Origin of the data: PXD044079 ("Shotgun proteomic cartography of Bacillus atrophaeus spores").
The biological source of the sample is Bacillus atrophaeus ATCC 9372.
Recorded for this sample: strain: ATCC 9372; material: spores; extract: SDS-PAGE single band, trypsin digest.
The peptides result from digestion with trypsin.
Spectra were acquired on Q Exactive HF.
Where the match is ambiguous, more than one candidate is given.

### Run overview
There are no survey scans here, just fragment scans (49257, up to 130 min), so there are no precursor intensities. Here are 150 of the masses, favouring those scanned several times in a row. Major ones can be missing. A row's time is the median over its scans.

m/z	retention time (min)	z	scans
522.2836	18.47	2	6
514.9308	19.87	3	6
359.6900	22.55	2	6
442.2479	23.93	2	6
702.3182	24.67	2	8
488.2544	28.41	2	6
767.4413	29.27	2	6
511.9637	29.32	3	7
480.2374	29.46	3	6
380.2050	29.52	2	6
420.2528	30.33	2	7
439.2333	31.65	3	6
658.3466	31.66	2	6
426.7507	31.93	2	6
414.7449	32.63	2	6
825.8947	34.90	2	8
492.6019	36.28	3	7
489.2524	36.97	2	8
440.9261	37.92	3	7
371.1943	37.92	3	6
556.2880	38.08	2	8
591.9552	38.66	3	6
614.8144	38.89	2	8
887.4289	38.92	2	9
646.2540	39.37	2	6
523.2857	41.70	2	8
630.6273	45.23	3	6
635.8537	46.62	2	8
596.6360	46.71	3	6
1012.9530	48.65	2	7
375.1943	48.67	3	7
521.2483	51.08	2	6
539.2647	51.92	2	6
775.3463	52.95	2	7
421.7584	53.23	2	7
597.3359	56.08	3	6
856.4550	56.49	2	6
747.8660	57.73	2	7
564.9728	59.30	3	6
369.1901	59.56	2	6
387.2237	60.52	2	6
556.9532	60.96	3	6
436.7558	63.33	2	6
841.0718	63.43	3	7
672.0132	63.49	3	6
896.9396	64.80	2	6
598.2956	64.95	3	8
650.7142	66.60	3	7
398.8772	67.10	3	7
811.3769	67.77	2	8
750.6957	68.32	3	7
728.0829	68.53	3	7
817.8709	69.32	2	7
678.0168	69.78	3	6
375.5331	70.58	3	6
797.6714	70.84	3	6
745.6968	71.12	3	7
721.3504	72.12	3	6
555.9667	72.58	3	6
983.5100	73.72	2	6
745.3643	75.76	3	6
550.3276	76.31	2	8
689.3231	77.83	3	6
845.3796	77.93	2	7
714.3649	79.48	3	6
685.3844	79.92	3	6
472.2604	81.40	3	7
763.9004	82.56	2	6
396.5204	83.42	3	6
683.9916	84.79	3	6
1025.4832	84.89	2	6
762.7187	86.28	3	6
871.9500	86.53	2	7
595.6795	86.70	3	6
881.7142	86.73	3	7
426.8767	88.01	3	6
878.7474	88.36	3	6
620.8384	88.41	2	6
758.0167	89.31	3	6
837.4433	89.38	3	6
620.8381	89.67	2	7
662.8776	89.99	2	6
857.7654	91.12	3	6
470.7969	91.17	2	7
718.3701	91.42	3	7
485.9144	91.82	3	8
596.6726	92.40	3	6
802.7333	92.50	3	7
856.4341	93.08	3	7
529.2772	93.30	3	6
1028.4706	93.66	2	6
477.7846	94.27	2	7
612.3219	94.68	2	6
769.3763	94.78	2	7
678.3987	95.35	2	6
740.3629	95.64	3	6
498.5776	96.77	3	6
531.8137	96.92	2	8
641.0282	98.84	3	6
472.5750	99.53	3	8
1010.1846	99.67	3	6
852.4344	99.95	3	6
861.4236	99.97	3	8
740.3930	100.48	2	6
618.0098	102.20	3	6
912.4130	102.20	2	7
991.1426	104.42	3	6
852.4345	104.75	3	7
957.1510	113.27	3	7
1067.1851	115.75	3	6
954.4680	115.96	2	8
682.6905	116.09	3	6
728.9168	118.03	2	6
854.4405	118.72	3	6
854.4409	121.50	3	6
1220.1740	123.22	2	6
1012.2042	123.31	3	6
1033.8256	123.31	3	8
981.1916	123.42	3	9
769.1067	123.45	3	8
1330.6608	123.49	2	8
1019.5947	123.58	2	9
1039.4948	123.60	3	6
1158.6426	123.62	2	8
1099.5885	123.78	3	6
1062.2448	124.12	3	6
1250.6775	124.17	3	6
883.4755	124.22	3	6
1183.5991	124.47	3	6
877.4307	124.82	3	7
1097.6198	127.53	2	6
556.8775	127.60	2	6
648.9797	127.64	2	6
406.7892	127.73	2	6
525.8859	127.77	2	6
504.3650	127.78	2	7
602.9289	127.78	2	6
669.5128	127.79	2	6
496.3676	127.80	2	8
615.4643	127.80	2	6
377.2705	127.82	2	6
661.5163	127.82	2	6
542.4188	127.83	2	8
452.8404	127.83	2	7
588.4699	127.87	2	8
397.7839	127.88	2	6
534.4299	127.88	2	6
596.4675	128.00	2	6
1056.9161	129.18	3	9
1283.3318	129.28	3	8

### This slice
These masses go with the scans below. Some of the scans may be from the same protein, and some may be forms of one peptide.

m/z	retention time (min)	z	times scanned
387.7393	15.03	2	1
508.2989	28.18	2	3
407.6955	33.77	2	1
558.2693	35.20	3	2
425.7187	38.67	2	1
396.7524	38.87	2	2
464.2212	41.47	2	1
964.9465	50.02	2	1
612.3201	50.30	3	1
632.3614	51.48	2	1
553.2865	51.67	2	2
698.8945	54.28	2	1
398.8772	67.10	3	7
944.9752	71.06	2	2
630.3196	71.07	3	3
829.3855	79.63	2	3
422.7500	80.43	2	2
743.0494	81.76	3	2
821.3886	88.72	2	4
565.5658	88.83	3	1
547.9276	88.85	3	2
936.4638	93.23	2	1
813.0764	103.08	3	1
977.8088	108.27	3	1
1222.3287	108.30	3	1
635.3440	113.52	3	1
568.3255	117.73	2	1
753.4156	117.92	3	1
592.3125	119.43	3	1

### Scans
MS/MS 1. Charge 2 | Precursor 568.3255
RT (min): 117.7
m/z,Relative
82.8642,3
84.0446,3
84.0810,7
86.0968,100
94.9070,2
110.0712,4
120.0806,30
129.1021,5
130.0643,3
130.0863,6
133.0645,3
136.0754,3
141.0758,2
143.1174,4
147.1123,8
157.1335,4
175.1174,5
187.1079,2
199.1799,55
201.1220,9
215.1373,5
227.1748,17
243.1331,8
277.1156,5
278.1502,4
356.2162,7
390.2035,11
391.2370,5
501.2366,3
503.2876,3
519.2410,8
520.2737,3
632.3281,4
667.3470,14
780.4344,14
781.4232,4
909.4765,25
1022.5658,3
Assignments:
147.1123 y1 +K
278.1502 y2 +M
391.2370 y3 +L
520.2737 y4 +E
667.3470 y5 +F
780.4344 y6 +I
909.4765 y7 +E
1022.5658 y8 +L
227.1748 b2 +LL
356.2162 b3 +E
129.1021 y1-18
130.0863 y1-17
199.1799 a2
215.1373 internal-LE-28
243.1331 internal-LE
277.1156 internal-FE
390.2035 internal-EIF
503.2876 internal-LEIF
519.2410 internal-EIFE
84.0446 imm. E-18
84.0810 imm. K-17
86.0968 imm. L/I
120.0806 imm. F
Sequences that fit:
  LLEIFELMK (secure)
Protein: Methyltransferase (BATR1942_18780, A0ABM5M3F0)

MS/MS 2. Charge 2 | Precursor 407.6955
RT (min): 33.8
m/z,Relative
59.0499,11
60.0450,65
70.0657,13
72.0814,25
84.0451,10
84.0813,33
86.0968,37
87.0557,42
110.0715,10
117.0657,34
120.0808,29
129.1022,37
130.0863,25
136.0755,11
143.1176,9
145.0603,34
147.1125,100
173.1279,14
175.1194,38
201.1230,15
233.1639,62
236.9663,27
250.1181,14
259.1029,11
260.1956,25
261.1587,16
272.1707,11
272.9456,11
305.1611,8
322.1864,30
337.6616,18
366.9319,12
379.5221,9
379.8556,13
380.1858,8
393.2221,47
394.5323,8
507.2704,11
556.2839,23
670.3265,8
Assignments:
175.1194 y1 +R
322.1864 y2 +F
393.2221 y3 +A
556.2839 y4 +Y
670.3265 y5 +N
145.0603 b2 +SG
259.1029 b3 +N
305.1611 y2-17
60.0450 a1
117.0657 a2
87.0557 imm. N
120.0808 imm. F
136.0755 imm. Y
Sequences that fit:
  SGNYAFR (secure)
Protein: Large ribosomal subunit protein bL20 (rplT, A0ABM5LZP4)

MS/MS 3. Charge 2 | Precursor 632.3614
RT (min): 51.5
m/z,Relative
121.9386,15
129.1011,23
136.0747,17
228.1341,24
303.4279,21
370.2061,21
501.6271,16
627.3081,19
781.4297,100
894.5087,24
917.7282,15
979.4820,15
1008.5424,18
Assignments:
781.4297 y7
894.5087 y8 +I
1008.5424 y9 +N
370.2061 b4
129.1011 y1-18
228.1341 internal-IN
Sequences that fit:
  AAINIAANIQHK (probable)
Protein: N-deacylase (BATR1942_10210, A0ABM5LYK5)

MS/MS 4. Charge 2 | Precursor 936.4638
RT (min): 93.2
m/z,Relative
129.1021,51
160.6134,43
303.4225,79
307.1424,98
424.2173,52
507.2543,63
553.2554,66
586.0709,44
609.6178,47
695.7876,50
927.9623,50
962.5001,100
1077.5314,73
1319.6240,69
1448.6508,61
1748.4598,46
Assignments:
307.1424 y2 +C[+57.0215]K
507.2543 y4 +TV
962.5001 y8
1077.5314 y9 +D
424.2173 b4
553.2554 b5 +E
129.1021 y1-18
Sequences that fit:
  [-17.0265]-QAIQEEIDADRITVC[+57.0215]K (probable)
Protein: Processing protease (BATR1942_06235, A0ABM5LWW2)

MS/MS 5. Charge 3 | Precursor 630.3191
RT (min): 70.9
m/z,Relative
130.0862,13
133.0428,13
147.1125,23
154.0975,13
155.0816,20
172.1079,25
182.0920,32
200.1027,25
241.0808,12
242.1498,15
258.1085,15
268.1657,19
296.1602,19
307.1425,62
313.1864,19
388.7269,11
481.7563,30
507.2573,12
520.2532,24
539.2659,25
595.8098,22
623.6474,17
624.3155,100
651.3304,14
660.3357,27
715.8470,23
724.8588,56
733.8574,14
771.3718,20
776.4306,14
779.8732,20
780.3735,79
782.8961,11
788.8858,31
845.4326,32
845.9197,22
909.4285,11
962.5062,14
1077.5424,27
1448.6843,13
Relative to scan 4, the neutral mass is about 17.02 Da heavier. The peaks in common include that scan's y2, y4, y8 and y9.
Assignments:
147.1125 y1 +K
307.1425 y2 +C[+57.0215]
507.2573 y4 +TV
776.4306 y6 +RI
388.7269 y6(2+)
962.5062 y8 +AD
481.7563 y8(2+)
1077.5424 y9 +D
539.2659 y9(2+)
595.8098 y10(2+) +I
660.3357 y11(2+) +E
1448.6843 y12 +E
724.8588 y12(2+)
788.8858 y13(2+) +Q
845.4326 y14(2+) +I
200.1027 b2 +QA
313.1864 b3 +I
130.0862 y1-17
651.3304 y11-18(2+)
715.8470 y12-18(2+)
779.8732 y13-18(2+)
780.3735 y13-17(2+)
182.0920 b2-18
296.1602 b3-17
909.4285 b8-18
733.8574 b13-17(2+)
782.8961 b14-18(2+)
172.1079 a2
624.3155 precursor-18(3+)
242.1498 internal-IQ
258.1085 internal-QE
133.0428 imm. C(cam)
Sequences that fit:
  QAIQEEIDADRITVC[+57.0215]K (secure)
Protein: Processing protease (BATR1942_06235, A0ABM5LWW2)

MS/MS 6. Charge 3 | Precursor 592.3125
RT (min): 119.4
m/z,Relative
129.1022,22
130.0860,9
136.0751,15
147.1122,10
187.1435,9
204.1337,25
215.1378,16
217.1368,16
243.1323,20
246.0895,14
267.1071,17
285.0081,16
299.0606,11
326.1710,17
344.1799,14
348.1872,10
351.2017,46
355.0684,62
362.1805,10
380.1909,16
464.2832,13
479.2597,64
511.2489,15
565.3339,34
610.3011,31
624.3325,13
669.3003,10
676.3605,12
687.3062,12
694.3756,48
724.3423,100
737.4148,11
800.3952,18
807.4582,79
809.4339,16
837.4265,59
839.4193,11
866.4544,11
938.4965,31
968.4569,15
Assignments:
147.1122 y1 +K
204.1337 y2 +G
351.2017 y3 +F
464.2832 y4 +L
565.3339 y5 +T
694.3756 y6 +E
807.4582 y7 +L
938.4965 y8 +M
267.1071 b2 +HE
380.1909 b3 +L
479.2597 b4 +V
610.3011 b5 +M
724.3423 b6 +N
837.4265 b7 +L
968.4569 b8 +M
129.1022 y1-18
130.0860 y1-17
676.3605 y6-18
362.1805 b3-18
809.4339 a7
187.1435 internal-TL-28
215.1378 internal-TL
243.1323 internal-EL
246.0895 internal-MN
326.1710 internal-LET-18
344.1799 internal-LET
Sequences that fit:
  HELVMNLMLETLFGK (secure)
Protein: Processing protease (BATR1942_06235, A0ABM5LWW2)

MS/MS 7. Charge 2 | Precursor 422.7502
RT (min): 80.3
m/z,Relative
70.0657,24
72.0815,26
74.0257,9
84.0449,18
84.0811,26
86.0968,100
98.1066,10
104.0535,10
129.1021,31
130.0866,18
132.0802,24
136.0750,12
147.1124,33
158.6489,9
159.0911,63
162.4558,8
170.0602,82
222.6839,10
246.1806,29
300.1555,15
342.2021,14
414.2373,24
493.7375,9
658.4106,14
Assignments:
147.1124 y1 +K
246.1806 y2 +V
300.1555 b3 +LAD
129.1021 y1-18
130.0866 y1-17
414.2373 precursor-17(2+)
72.0815 imm. V
84.0811 imm. K-17
86.0968 imm. L/I
159.0911 imm. W
Sequences that fit:
  LADLWVK (uncertain)
  IADLWVK (outside chance)
The sequence fits with Ile and with Leu.
Protein: Polyketide synthase of type I (BATR1942_06395, A0ABM5LWG1), if the peptide is right

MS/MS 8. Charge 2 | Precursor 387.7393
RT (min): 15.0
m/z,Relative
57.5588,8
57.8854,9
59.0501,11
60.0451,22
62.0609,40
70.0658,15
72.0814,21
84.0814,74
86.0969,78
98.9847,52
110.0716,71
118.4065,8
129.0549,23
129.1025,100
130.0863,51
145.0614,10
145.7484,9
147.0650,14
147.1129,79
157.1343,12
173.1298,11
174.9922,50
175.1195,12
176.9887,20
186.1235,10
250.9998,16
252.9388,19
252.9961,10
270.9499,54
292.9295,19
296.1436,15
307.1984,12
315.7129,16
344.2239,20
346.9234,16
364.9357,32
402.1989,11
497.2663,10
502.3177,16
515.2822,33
Assignments:
147.1129 y1 +K
315.7129 y5(2+)
344.2239 y6(2+) +G
145.0614 b2 +SG
402.1989 b4 +KE
515.2822 b5 +L
129.1025 y1-18
130.0863 y1-17
307.1984 y5-17(2+)
60.0451 a1
84.0814 imm. K-17
86.0969 imm. L/I
Sequences that fit:
  SGKELLK (secure)
Protein: Processing protease (BATR1942_06235, A0ABM5LWW2)

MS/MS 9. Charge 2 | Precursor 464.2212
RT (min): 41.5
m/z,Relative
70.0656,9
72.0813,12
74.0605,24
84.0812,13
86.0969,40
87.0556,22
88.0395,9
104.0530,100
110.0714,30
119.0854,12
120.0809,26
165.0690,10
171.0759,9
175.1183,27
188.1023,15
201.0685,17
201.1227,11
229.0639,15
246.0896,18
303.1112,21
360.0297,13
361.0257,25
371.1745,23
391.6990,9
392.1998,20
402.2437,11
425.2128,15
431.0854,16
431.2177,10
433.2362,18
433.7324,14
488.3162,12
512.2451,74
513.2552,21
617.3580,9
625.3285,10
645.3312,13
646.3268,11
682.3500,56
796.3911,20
Assignments:
175.1183 y1 +R
425.2128 y3 +YS
512.2451 y4 +S
625.3285 y5 +L
682.3500 y6 +G
796.3911 y7 +N
246.0896 b2 +MN
303.1112 b3 +G
229.0639 b2-17
201.1227 internal-LS
86.0969 imm. L/I
87.0556 imm. N
104.0530 imm. M
Sequences that fit:
  MNGLSYSR (secure)
Protein: Large ribosomal subunit protein bL20 (rplT, A0ABM5LZP4)

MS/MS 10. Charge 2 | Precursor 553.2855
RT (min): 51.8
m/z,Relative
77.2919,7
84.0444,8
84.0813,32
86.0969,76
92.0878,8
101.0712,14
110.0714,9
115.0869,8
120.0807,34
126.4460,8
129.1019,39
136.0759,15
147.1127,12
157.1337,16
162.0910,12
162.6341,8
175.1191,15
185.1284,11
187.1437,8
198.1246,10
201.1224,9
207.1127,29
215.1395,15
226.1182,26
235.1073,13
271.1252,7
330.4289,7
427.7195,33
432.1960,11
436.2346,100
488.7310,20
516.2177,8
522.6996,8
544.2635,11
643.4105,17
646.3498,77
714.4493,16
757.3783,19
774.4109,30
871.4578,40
Assignments:
175.1191 y1 +R
646.3498 y6
774.4109 y7 +Q
871.4578 y8 +P
436.2346 y8(2+)
235.1073 b2 +FS
757.3783 y7-17
427.7195 y8-17(2+)
207.1127 a2
157.1337 internal-LA-28
185.1284 internal-LA
187.1437 internal-TL-28
198.1246 internal-PQ-28
215.1395 internal-TL
226.1182 internal-PQ
84.0444 imm. E-18
86.0969 imm. L/I
101.0712 imm. Q
120.0807 imm. F
Sequences that fit:
  FSPQGTLAER (probable)
Protein: Acetate CoA-transferase, subunit A (BATR1942_08585, A0ABN3ZAF4)

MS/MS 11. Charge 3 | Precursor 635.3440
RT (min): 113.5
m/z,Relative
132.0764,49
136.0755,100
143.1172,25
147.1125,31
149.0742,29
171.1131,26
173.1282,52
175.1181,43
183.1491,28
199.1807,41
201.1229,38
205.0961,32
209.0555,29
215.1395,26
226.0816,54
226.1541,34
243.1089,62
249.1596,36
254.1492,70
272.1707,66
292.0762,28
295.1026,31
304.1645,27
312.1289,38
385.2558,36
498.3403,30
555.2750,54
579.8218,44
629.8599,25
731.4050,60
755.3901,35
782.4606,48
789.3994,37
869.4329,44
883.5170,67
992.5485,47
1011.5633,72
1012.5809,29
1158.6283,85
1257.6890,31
Assignments:
175.1181 y1 +R
272.1707 y2 +P
385.2558 y3 +L
498.3403 y4 +L
782.4606 y6 +FH
883.5170 y7 +T
1011.5633 y8 +Q
1158.6283 y9 +F
579.8218 y9(2+)
1257.6890 y10 +V
731.4050 y12(2+) +GF
243.1089 b2 +NQ
226.0816 b2-17
312.1289 b3-18
143.1172 internal-IG-28
171.1131 internal-IG
173.1282 internal-SI-28
201.1229 internal-SI
205.0961 internal-GF
304.1645 internal-GFV
Sequences that fit:
  NQSIGFVFQTFHLLPR (secure)
Protein: ABC transporter (ATP-binding protein) (BATR1942_14570, A0ABM5M145)

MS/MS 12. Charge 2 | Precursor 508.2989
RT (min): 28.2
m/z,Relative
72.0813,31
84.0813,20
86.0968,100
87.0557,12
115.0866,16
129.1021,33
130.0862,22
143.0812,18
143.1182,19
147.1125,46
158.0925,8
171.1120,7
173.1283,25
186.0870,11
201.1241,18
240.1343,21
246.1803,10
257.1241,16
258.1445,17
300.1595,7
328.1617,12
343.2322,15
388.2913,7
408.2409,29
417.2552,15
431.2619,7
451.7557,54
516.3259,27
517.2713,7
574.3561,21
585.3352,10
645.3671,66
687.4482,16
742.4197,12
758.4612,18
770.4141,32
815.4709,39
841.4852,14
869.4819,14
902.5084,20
Assignments:
147.1125 y1 +K
417.2552 y3 +NR
516.3259 y4 +V
645.3671 y5 +E
758.4612 y6 +I
815.4709 y7 +G
408.2409 y7(2+)
902.5084 y8 +S
451.7557 y8(2+)
201.1241 b2 +LS
258.1445 b3 +G
869.4819 b8
129.1021 y1-18
130.0862 y1-17
240.1343 b3-18
173.1283 a2
841.4852 a8
143.1182 internal-GI-28
171.1120 internal-GI
72.0813 imm. V
84.0813 imm. K-17
86.0968 imm. L/I
87.0557 imm. N
Sequences that fit:
  LSGIEVNRK (secure)
Protein: Large ribosomal subunit protein bL20 (rplT, A0ABM5LZP4)

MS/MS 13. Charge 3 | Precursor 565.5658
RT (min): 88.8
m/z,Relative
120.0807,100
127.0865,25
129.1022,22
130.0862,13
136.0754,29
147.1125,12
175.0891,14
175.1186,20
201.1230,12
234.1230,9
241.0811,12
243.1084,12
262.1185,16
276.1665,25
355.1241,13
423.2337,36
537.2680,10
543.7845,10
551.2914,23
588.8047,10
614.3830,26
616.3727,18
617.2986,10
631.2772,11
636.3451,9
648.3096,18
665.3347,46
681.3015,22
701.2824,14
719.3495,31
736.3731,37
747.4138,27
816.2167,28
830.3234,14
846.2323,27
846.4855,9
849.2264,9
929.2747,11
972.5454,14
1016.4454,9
Assignments:
175.1186 y1 +R
276.1665 y2 +T
423.2337 y3 +F
551.2914 y4 +Q
665.3347 y5 +N
736.3731 y6 +A
846.2323 b7
648.3096 y5-17
719.3495 y6-17
175.0891 a2
243.1084 internal-NQ
120.0807 imm. F
136.0754 imm. Y
Sequences that fit:
  AMNSPEYIANQFTR and an iron(III) ion in place of three protons (+52.911 Da), position not fixed by the fragments (probable)
Protein: Processing protease (BATR1942_06235, A0ABM5LWW2)

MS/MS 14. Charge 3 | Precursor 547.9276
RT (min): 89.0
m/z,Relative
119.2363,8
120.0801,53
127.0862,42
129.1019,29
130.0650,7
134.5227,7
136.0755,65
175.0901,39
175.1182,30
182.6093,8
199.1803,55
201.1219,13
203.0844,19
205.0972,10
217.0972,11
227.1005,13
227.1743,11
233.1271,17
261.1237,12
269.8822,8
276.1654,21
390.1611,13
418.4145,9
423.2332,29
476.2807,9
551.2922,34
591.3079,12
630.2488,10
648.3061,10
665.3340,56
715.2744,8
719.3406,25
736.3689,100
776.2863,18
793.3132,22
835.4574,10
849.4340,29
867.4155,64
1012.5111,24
Against scan 13, this peptide measures about 52.91 Da lighter. The peaks in common include scan 13's y1, y2, y3, y4, y5 and y6. Moved by the same mass: that scan's b7 to 793.3132.
Assignments:
175.1182 y1 +R
276.1654 y2 +T
423.2332 y3 +F
551.2922 y4 +Q
665.3340 y5 +N
736.3689 y6 +A
1012.5111 y8 +YI
203.0844 b2 +AM
630.2488 b6
793.3132 b7 +Y
648.3061 y5-17
719.3406 y6-17
776.2863 b7-17
175.0901 a2
227.1005 internal-PE
390.1611 internal-PEY
120.0801 imm. F
136.0755 imm. Y
Sequences that fit:
  AMNSPEYIANQFTR (secure)
Protein: Processing protease (BATR1942_06235, A0ABM5LWW2)

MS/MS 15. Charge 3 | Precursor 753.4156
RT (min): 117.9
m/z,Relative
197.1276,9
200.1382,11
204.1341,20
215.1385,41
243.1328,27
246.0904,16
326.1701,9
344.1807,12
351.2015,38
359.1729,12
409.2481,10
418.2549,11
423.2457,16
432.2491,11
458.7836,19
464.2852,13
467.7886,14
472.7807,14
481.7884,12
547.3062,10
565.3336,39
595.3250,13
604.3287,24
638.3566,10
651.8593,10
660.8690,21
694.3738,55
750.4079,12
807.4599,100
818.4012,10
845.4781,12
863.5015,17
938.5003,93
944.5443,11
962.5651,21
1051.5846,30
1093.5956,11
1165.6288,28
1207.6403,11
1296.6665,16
Against scan 6, the neutral mass is about 483.31 Da heavier. Recurring here: that scan's y2, y3, y4, y5, y6, y7 and y8. Moved by the same mass: that scan's b2 to 750.4079 (b6 here), b3 to 863.5015 (b7 here), b4 to 962.5651 (b8 here), b5 to 1093.5956 (b9 here), b6 to 1207.6403 (b10 here).
Assignments:
204.1341 y2 +GK
351.2015 y3 +F
464.2852 y4 +L
565.3336 y5 +T
694.3738 y6 +E
807.4599 y7 +L
938.5003 y8 +M
1051.5846 y9 +L
1165.6288 y10 +N
1296.6665 y11 +M
243.1328 b2 +EL
750.4079 b6
863.5015 b7 +L
432.2491 b7(2+)
962.5651 b8 +V
481.7884 b8(2+)
1093.5956 b9 +M
547.3062 b9(2+)
1207.6403 b10 +N
604.3287 b10(2+)
660.8690 b11(2+) +L
845.4781 b7-18
423.2457 b7-18(2+)
472.7807 b8-18(2+)
595.3250 b10-18(2+)
651.8593 b11-18(2+)
215.1385 a2
246.0904 internal-MN
326.1701 internal-LET-18
344.1807 internal-LET
359.1729 internal-MNL
Sequences that fit:
  ELLKHELVMNLMLETLFGK (secure)
Protein: Processing protease (BATR1942_06235, A0ABM5LWW2)

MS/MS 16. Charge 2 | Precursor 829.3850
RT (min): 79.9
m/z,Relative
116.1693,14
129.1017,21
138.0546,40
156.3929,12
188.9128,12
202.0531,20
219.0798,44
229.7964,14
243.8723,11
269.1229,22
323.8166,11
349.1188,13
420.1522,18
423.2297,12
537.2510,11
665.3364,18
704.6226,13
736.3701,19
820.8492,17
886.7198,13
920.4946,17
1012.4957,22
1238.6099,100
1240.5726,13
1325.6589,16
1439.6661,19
Relative to scan 14, this peptide measures about 15.99 Da heavier. The peaks in common include that scan's y3, y5, y6 and y8. Shifted by that mass: scan 14's b2 to 219.0798.
Assignments:
423.2297 y3 +FTR
665.3364 y5 +NQ
736.3701 y6 +A
1012.4957 y8 +YI
1238.6099 y10 +PE
1325.6589 y11 +S
1439.6661 y12 +N
219.0798 b2 +AM[+15.9949]
420.1522 b4 +NS
269.1229 b3-64
349.1188 internal-M[+15.9949]NS
Sequences that fit:
  AM[+15.9949]NSPEYIANQFTR (probable)
Protein: Processing protease (BATR1942_06235, A0ABM5LWW2)

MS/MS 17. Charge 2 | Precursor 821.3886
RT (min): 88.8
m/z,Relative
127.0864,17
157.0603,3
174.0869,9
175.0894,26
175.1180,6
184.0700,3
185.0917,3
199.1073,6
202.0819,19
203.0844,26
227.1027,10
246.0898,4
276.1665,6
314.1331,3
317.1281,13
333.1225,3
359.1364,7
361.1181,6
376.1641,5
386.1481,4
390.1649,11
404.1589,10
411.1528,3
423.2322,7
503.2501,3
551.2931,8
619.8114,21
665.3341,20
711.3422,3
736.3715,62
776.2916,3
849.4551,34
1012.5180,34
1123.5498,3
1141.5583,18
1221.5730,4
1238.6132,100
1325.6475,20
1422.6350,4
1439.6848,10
The same neutral mass as scan 14, at another charge and at about the same time. Recurring here: scan 14's b2, y1, y2, y3, y4, y5, y6 and y8.
Assignments:
175.1180 y1 +R
276.1665 y2 +T
423.2322 y3 +F
551.2931 y4 +Q
665.3341 y5 +N
736.3715 y6 +A
849.4551 y7 +I
1012.5180 y8 +Y
1141.5583 y9 +E
1238.6132 y10 +P
619.8114 y10(2+)
1325.6475 y11 +S
1439.6848 y12 +N
203.0844 b2 +AM
317.1281 b3 +N
404.1589 b4 +S
1123.5498 y9-18
1221.5730 y10-17
711.3422 y12-18(2+)
386.1481 b4-18
776.2916 b7-17
175.0894 a2
376.1641 a4
174.0869 internal-NS-28
184.0700 internal-NS-18
185.0917 internal-SP
199.1073 internal-PE-28
202.0819 internal-NS
227.1027 internal-PE
246.0898 internal-MN
314.1331 internal-SPE
333.1225 internal-MNS
390.1649 internal-PEY
503.2501 internal-PEYI
Sequences that fit:
  AMNSPEYIANQFTR (secure)
Protein: Processing protease (BATR1942_06235, A0ABM5LWW2)

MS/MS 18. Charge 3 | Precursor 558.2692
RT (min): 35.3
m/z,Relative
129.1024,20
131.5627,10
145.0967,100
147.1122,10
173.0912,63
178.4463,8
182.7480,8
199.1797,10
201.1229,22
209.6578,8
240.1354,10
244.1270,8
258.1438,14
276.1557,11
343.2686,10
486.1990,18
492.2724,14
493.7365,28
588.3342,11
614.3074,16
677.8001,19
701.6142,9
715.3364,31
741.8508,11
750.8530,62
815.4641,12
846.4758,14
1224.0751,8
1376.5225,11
Assignments:
147.1122 y1 +K
276.1557 y2 +E
846.4758 y7
492.2724 y8(2+) +H
614.3074 y10(2+) +DE
715.3364 y12(2+) +SD
750.8530 y13(2+) +A
173.0912 b2 +TA
244.1270 b3 +A
129.1024 y1-18
258.1438 y2-18
741.8508 y13-18(2+)
145.0967 a2
Sequences that fit:
  TAASDDEHGRFPIEK (secure)
Protein: Acyl-CoA dehydrogenase (BATR1942_20990, A0ABM5M4N5)

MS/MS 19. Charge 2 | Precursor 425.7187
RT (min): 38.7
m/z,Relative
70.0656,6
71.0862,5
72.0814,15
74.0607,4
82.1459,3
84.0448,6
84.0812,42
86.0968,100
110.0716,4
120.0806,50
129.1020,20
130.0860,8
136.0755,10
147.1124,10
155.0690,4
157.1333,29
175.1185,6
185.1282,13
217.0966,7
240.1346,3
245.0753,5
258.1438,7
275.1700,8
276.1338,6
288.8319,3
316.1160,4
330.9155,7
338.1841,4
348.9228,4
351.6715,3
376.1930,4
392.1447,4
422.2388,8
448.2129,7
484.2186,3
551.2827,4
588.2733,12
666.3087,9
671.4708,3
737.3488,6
Assignments:
147.1124 y1 +K
275.1700 y2 +Q
422.2388 y3 +F
551.2827 y4 +E
666.3087 y5 +D
737.3488 y6 +A
185.1282 b2 +LA
129.1020 y1-18
130.0860 y1-17
258.1438 y2-17
157.1333 a2
245.0753 internal-DE
276.1338 internal-FQ
316.1160 internal-ADE
392.1447 internal-DEF
84.0448 imm. E-18
84.0812 imm. K-17
86.0968 imm. L/I
120.0806 imm. F
Sequences that fit:
  LADEFQK (secure)
Protein: Acyl-CoA dehydrogenase (BATR1942_20990, A0ABM5M4N5)

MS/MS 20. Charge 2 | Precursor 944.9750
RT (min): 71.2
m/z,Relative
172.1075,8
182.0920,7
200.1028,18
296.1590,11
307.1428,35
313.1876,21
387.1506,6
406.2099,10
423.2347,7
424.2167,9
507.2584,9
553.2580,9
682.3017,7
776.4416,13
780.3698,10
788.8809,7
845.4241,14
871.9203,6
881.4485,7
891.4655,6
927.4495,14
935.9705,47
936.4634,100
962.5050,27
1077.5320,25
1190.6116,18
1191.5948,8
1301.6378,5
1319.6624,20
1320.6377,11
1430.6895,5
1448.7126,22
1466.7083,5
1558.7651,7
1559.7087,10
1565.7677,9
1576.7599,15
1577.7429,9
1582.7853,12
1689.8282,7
The same neutral mass as scan 5, in a different charge state and at about the same time. Recurring here: that scan's y2, y4, y6, y8, y9, y12, y13(2+) and y14(2+).
Assignments:
307.1428 y2 +C[+57.0215]K
406.2099 y3 +V
507.2584 y4 +T
776.4416 y6 +RI
891.4655 y7 +D
962.5050 y8 +A
1077.5320 y9 +D
1190.6116 y10 +I
1319.6624 y11 +E
1448.7126 y12 +E
1576.7599 y13 +Q
788.8809 y13(2+)
1689.8282 y14 +I
845.4241 y14(2+)
200.1028 b2 +QA
313.1876 b3 +I
927.4495 b8
1582.7853 b14
871.9203 b15(2+) +C[+57.0215]
1301.6378 y11-18
1430.6895 y12-18
1558.7651 y13-18
1559.7087 y13-17
780.3698 y13-17(2+)
182.0920 b2-18
296.1590 b3-17
423.2347 b4-18
424.2167 b4-17
553.2580 b5-17
682.3017 b6-17
1466.7083 b13-17
1565.7677 b14-17
172.1075 a2
935.9705 precursor-18(2+)
936.4634 precursor-17(2+)
387.1506 internal-QEE
Sequences that fit:
  QAIQEEIDADRITVC[+57.0215]K (secure)
Protein: Processing protease (BATR1942_06235, A0ABM5LWW2)

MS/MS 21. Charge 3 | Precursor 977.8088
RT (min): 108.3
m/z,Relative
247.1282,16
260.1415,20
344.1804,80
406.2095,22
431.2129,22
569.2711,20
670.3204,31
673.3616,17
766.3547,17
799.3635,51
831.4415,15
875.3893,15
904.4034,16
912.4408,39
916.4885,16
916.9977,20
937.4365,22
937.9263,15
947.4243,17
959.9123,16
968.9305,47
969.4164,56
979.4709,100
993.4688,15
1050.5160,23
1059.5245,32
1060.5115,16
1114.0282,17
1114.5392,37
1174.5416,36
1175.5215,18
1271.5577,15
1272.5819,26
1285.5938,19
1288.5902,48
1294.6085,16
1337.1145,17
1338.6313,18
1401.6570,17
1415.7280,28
Assignments:
406.2095 y3 +MQK
1288.5902 y23(2+)
344.1804 y6-17(2+)
Sequences that fit:
  LLELNVSYC[+57.0215]EEADGEITPPPANLMQK (uncertain)
  VKPWGQTVAYVADPDGHYIEIC[+57.0215]SPVE isolated at M+1 (outside chance)
The fragments do not clearly separate these candidates.
Protein: N-deacylase (BATR1942_10210, A0ABM5LYK5), if the peptide is right
Looks chimeric with: MKPLPHEVTGPDNDLNDFIETYMQK [z=3] - b2 260.1415, y4 569.2711, y5 670.3204, y6 799.3635, y8 1059.5245, y9 1174.5416

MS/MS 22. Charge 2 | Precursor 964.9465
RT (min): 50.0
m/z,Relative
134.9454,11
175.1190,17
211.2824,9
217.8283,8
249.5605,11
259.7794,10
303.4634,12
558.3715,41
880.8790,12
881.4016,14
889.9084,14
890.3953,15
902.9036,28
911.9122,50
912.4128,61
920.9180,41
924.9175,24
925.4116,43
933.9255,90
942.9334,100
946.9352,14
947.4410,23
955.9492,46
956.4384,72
Assignments: -
Sequences that fit: none found

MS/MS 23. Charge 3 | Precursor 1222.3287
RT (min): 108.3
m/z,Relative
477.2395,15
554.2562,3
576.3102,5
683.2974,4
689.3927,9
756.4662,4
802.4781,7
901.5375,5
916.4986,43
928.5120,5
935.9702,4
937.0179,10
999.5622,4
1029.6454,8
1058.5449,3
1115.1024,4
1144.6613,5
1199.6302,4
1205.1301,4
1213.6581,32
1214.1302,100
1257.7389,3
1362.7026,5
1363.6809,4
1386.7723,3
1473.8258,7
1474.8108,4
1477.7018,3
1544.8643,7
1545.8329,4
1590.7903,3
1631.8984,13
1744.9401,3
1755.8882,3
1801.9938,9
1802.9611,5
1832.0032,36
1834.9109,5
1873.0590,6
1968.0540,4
Assignments: -
Sequences that fit: not identified

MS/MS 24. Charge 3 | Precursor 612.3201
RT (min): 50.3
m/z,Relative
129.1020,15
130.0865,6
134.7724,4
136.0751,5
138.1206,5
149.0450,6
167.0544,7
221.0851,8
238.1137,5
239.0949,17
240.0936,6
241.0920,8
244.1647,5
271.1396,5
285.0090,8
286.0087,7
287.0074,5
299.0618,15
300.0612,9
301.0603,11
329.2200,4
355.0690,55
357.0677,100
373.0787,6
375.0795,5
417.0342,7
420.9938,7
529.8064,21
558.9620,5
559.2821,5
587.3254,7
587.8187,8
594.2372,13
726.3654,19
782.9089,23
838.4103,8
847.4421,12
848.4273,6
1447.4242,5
Assignments:
529.8064 y8(2+)
587.3254 y9(2+) +D
726.3654 y11(2+) +YD
782.9089 y12(2+) +L
271.1396 b3 +AAQ
129.1020 y1-18
130.0865 y1-17
136.0751 imm. Y
Sequences that fit:
  AAQLYDDPERRPYLK (probable)
Protein: Acyl-CoA dehydrogenase (BATR1942_20990, A0ABM5M4N5)

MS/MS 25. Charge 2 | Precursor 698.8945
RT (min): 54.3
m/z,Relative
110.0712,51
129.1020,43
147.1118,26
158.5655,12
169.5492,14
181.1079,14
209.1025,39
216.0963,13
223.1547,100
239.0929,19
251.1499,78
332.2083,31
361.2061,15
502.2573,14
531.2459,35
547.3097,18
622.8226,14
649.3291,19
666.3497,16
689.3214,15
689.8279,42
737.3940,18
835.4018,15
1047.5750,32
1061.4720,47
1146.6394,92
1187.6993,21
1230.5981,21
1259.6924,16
Assignments:
147.1118 y1 +K
361.2061 y3 +VD
547.3097 y5 +SV
1047.5750 y10
1146.6394 y11 +V
251.1499 b2 +HI
666.3497 b6
737.3940 b7 +A
129.1020 y1-18
332.2083 b3-18
649.3291 b6-17
223.1547 a2
216.0963 internal-TN
110.0712 imm. H
Sequences that fit:
  HIVTNTAISVVDK (secure)
Protein: Acyl-CoA dehydrogenase (BATR1942_20990, A0ABM5M4N5)

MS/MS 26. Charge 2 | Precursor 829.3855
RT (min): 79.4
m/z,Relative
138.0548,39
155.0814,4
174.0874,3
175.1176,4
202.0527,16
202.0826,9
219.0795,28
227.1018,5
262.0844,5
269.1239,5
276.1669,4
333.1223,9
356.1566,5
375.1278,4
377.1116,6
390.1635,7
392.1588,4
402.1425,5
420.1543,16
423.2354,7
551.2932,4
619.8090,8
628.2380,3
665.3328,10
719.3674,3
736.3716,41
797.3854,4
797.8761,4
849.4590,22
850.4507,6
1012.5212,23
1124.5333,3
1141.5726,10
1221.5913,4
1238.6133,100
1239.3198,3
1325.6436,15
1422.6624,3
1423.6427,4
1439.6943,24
Same precursor as scan 16 and at about the same time. Shared peaks include scan 16's b2, b4, y3, y5, y6, y10, y11 and y12.
Assignments:
175.1176 y1 +R
276.1669 y2 +T
423.2354 y3 +F
551.2932 y4 +Q
665.3328 y5 +N
736.3716 y6 +A
849.4590 y7 +I
1012.5212 y8 +Y
1141.5726 y9 +E
1238.6133 y10 +P
619.8090 y10(2+)
1325.6436 y11 +S
1439.6943 y12 +N
219.0795 b2 +AM[+15.9949]
333.1223 b3 +N
420.1543 b4 +S
1124.5333 y9-17
1221.5913 y10-17
1422.6624 y12-17
155.0814 b2-64
269.1239 b3-64
356.1566 b4-64
402.1425 b4-18
628.2380 b6-18
392.1588 a4
797.3854 precursor-64(2+)
174.0874 internal-NS-28
202.0826 internal-NS
227.1018 internal-PE
262.0844 internal-M[+15.9949]N
390.1635 internal-PEY
Sequences that fit:
  AM[+15.9949]NSPEYIANQFTR (secure)
Protein: Processing protease (BATR1942_06235, A0ABM5LWW2)

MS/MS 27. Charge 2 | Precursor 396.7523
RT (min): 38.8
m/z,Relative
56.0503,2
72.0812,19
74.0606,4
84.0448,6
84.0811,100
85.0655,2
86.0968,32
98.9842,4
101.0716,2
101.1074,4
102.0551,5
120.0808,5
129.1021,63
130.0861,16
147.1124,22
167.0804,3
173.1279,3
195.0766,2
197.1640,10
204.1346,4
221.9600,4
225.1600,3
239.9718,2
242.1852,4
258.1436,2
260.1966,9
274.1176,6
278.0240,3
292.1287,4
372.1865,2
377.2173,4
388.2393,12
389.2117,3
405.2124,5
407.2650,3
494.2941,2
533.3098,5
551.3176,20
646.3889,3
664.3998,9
Assignments:
147.1124 y1 +K
260.1966 y2 +L
407.2650 y3 +F
494.2941 y4 +S
551.3176 y5 +G
664.3998 y6 +I
242.1852 b2 +KI
533.3098 b5 +GSF
646.3889 b6 +L
129.1021 y1-18
130.0861 y1-17
225.1600 b2-17
101.1074 a1
388.2393 precursor-17(2+)
258.1436 internal-IGS
274.1176 internal-GSF-18
292.1287 internal-GSF
405.2124 internal-IGSF
84.0811 imm. K-17
86.0968 imm. L/I
120.0808 imm. F
Sequences that fit:
  KIGSFLK (secure)
Protein: Processing protease (BATR1942_06235, A0ABM5LWW2)

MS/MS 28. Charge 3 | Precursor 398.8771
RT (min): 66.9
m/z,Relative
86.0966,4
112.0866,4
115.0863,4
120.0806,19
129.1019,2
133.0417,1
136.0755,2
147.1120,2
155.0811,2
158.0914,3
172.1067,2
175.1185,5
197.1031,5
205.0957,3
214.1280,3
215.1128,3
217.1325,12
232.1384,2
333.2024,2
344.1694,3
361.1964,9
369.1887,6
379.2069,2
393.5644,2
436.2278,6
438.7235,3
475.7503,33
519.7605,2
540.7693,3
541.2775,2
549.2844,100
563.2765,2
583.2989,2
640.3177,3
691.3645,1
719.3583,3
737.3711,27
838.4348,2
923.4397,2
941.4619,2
Assignments: -
Sequences that fit: none found

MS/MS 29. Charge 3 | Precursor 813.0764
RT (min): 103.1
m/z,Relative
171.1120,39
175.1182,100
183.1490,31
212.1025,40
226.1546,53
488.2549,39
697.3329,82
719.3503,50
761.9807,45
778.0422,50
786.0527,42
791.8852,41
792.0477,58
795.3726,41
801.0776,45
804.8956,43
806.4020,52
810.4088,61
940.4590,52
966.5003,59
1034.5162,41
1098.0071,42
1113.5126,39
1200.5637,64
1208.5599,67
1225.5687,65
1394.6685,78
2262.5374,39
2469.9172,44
Assignments: -
Sequences that fit: no peptide assigned

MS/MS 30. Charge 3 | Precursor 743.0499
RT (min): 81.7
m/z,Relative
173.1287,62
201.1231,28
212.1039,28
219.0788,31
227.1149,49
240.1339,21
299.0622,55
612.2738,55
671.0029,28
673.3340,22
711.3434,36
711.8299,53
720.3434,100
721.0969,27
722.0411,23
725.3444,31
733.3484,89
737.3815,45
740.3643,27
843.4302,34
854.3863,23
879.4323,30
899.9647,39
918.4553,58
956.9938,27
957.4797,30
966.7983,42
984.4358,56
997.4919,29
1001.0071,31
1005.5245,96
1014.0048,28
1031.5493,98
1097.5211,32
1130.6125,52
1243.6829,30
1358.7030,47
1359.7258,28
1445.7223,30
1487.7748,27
Assignments:
227.1149 y2 +HA
612.2738 y6
740.3643 y7 +K
984.4358 y9 +DE
1097.5211 y10 +L
1014.0048 y18(2+)
201.1231 b2 +TV
918.4553 b8
1031.5493 b9 +L
1130.6125 b10 +V
1243.6829 b11 +L
1487.7748 b13 +DE
1001.0071 b18(2+)
212.1039 y4-17(2+)
711.3434 y13-17(2+)
173.1287 a2
737.3815 precursor-17(3+)
Sequences that fit:
  TVFIRDGELVLDEKGDVNHA (probable)
Protein: ABC transporter (ATP-binding protein) (BATR1942_14570, A0ABM5M145)

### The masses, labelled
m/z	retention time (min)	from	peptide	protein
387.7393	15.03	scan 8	SGKELLK	Processing protease (A0ABM5LWW2)
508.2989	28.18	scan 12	LSGIEVNRK	rplT
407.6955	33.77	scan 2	SGNYAFR	rplT
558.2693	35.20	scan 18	TAASDDEHGRFPIEK	Acyl-CoA dehydrogenase (A0ABM5M4N5)
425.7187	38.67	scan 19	LADEFQK	Acyl-CoA dehydrogenase (A0ABM5M4N5)
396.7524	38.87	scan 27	KIGSFLK	Processing protease (A0ABM5LWW2)
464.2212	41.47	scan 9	MNGLSYSR	rplT
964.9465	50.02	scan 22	unknown	-
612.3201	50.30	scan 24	AAQLYDDPERRPYLK	Acyl-CoA dehydrogenase (A0ABM5M4N5)
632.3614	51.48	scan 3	AAINIAANIQHK	N-deacylase (A0ABM5LYK5)
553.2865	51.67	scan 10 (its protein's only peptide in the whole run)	FSPQGTLAER	Acetate CoA-transferase, subunit A (A0ABN3ZAF4) (rests on one peptide)
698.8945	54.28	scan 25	HIVTNTAISVVDK	Acyl-CoA dehydrogenase (A0ABM5M4N5)
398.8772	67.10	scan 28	unknown	-
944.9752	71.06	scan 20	QAIQEEIDADRITVC[+57.0215]K	Processing protease (A0ABM5LWW2)
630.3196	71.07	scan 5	QAIQEEIDADRITVC[+57.0215]K	Processing protease (A0ABM5LWW2)
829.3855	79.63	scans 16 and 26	AM[+15.9949]NSPEYIANQFTR	Processing protease (A0ABM5LWW2)
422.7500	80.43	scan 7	LADLWVK (uncertain)	Polyketide synthase of type I (A0ABM5LWG1), if the peptide is right
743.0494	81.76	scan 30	TVFIRDGELVLDEKGDVNHA	ABC transporter (ATP-binding protein) (A0ABM5M145)
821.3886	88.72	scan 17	AMNSPEYIANQFTR	Processing protease (A0ABM5LWW2)
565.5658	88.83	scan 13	AMNSPEYIANQFTR, carrying an iron(III) ion in place of three protons (+52.911 Da) at an undetermined site	Processing protease (A0ABM5LWW2)
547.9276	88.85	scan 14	AMNSPEYIANQFTR	Processing protease (A0ABM5LWW2)
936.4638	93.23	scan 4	[-17.0265]-QAIQEEIDADRITVC[+57.0215]K	Processing protease (A0ABM5LWW2)
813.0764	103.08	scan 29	unknown	-
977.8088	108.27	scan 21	LLELNVSYC[+57.0215]EEADGEITPPPANLMQK (uncertain)	N-deacylase (A0ABM5LYK5), if the peptide is right
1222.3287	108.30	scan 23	unknown	-
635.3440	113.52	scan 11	NQSIGFVFQTFHLLPR	ABC transporter (ATP-binding protein) (A0ABM5M145)
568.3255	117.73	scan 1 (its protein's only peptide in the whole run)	LLEIFELMK	Methyltransferase (A0ABM5M3F0) (rests on one peptide)
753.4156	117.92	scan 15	ELLKHELVMNLMLETLFGK	Processing protease (A0ABM5LWW2)
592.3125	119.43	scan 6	HELVMNLMLETLFGK	Processing protease (A0ABM5LWW2)

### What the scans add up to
- Scans 2, 9 and 12: 3 peptides of Large ribosomal subunit protein bL20 (rplT, A0ABM5LZP4). These scans cover residues 42-48, 71-78 and 85-93 of its 119 residues.
- Scans 4, 5, 6, 8, 13, 14, 15, 16, 17, 20, 26 and 27: 6 peptides of Processing protease (BATR1942_06235, A0ABM5LWW2). These scans cover residues 272-293, 363-383 and 408-423 of its 428 residues.
- Scans 11 and 30: 2 peptides of ABC transporter (ATP-binding protein) (BATR1942_14570, A0ABM5M145). These scans cover residues 82-97 and 210-229 of its 229 residues.
- Scans 18, 19, 24 and 25: 4 peptides of Acyl-CoA dehydrogenase (BATR1942_20990, A0ABM5M4N5). These scans cover residues 21-42, 301-315 and 323-335 of its 382 residues.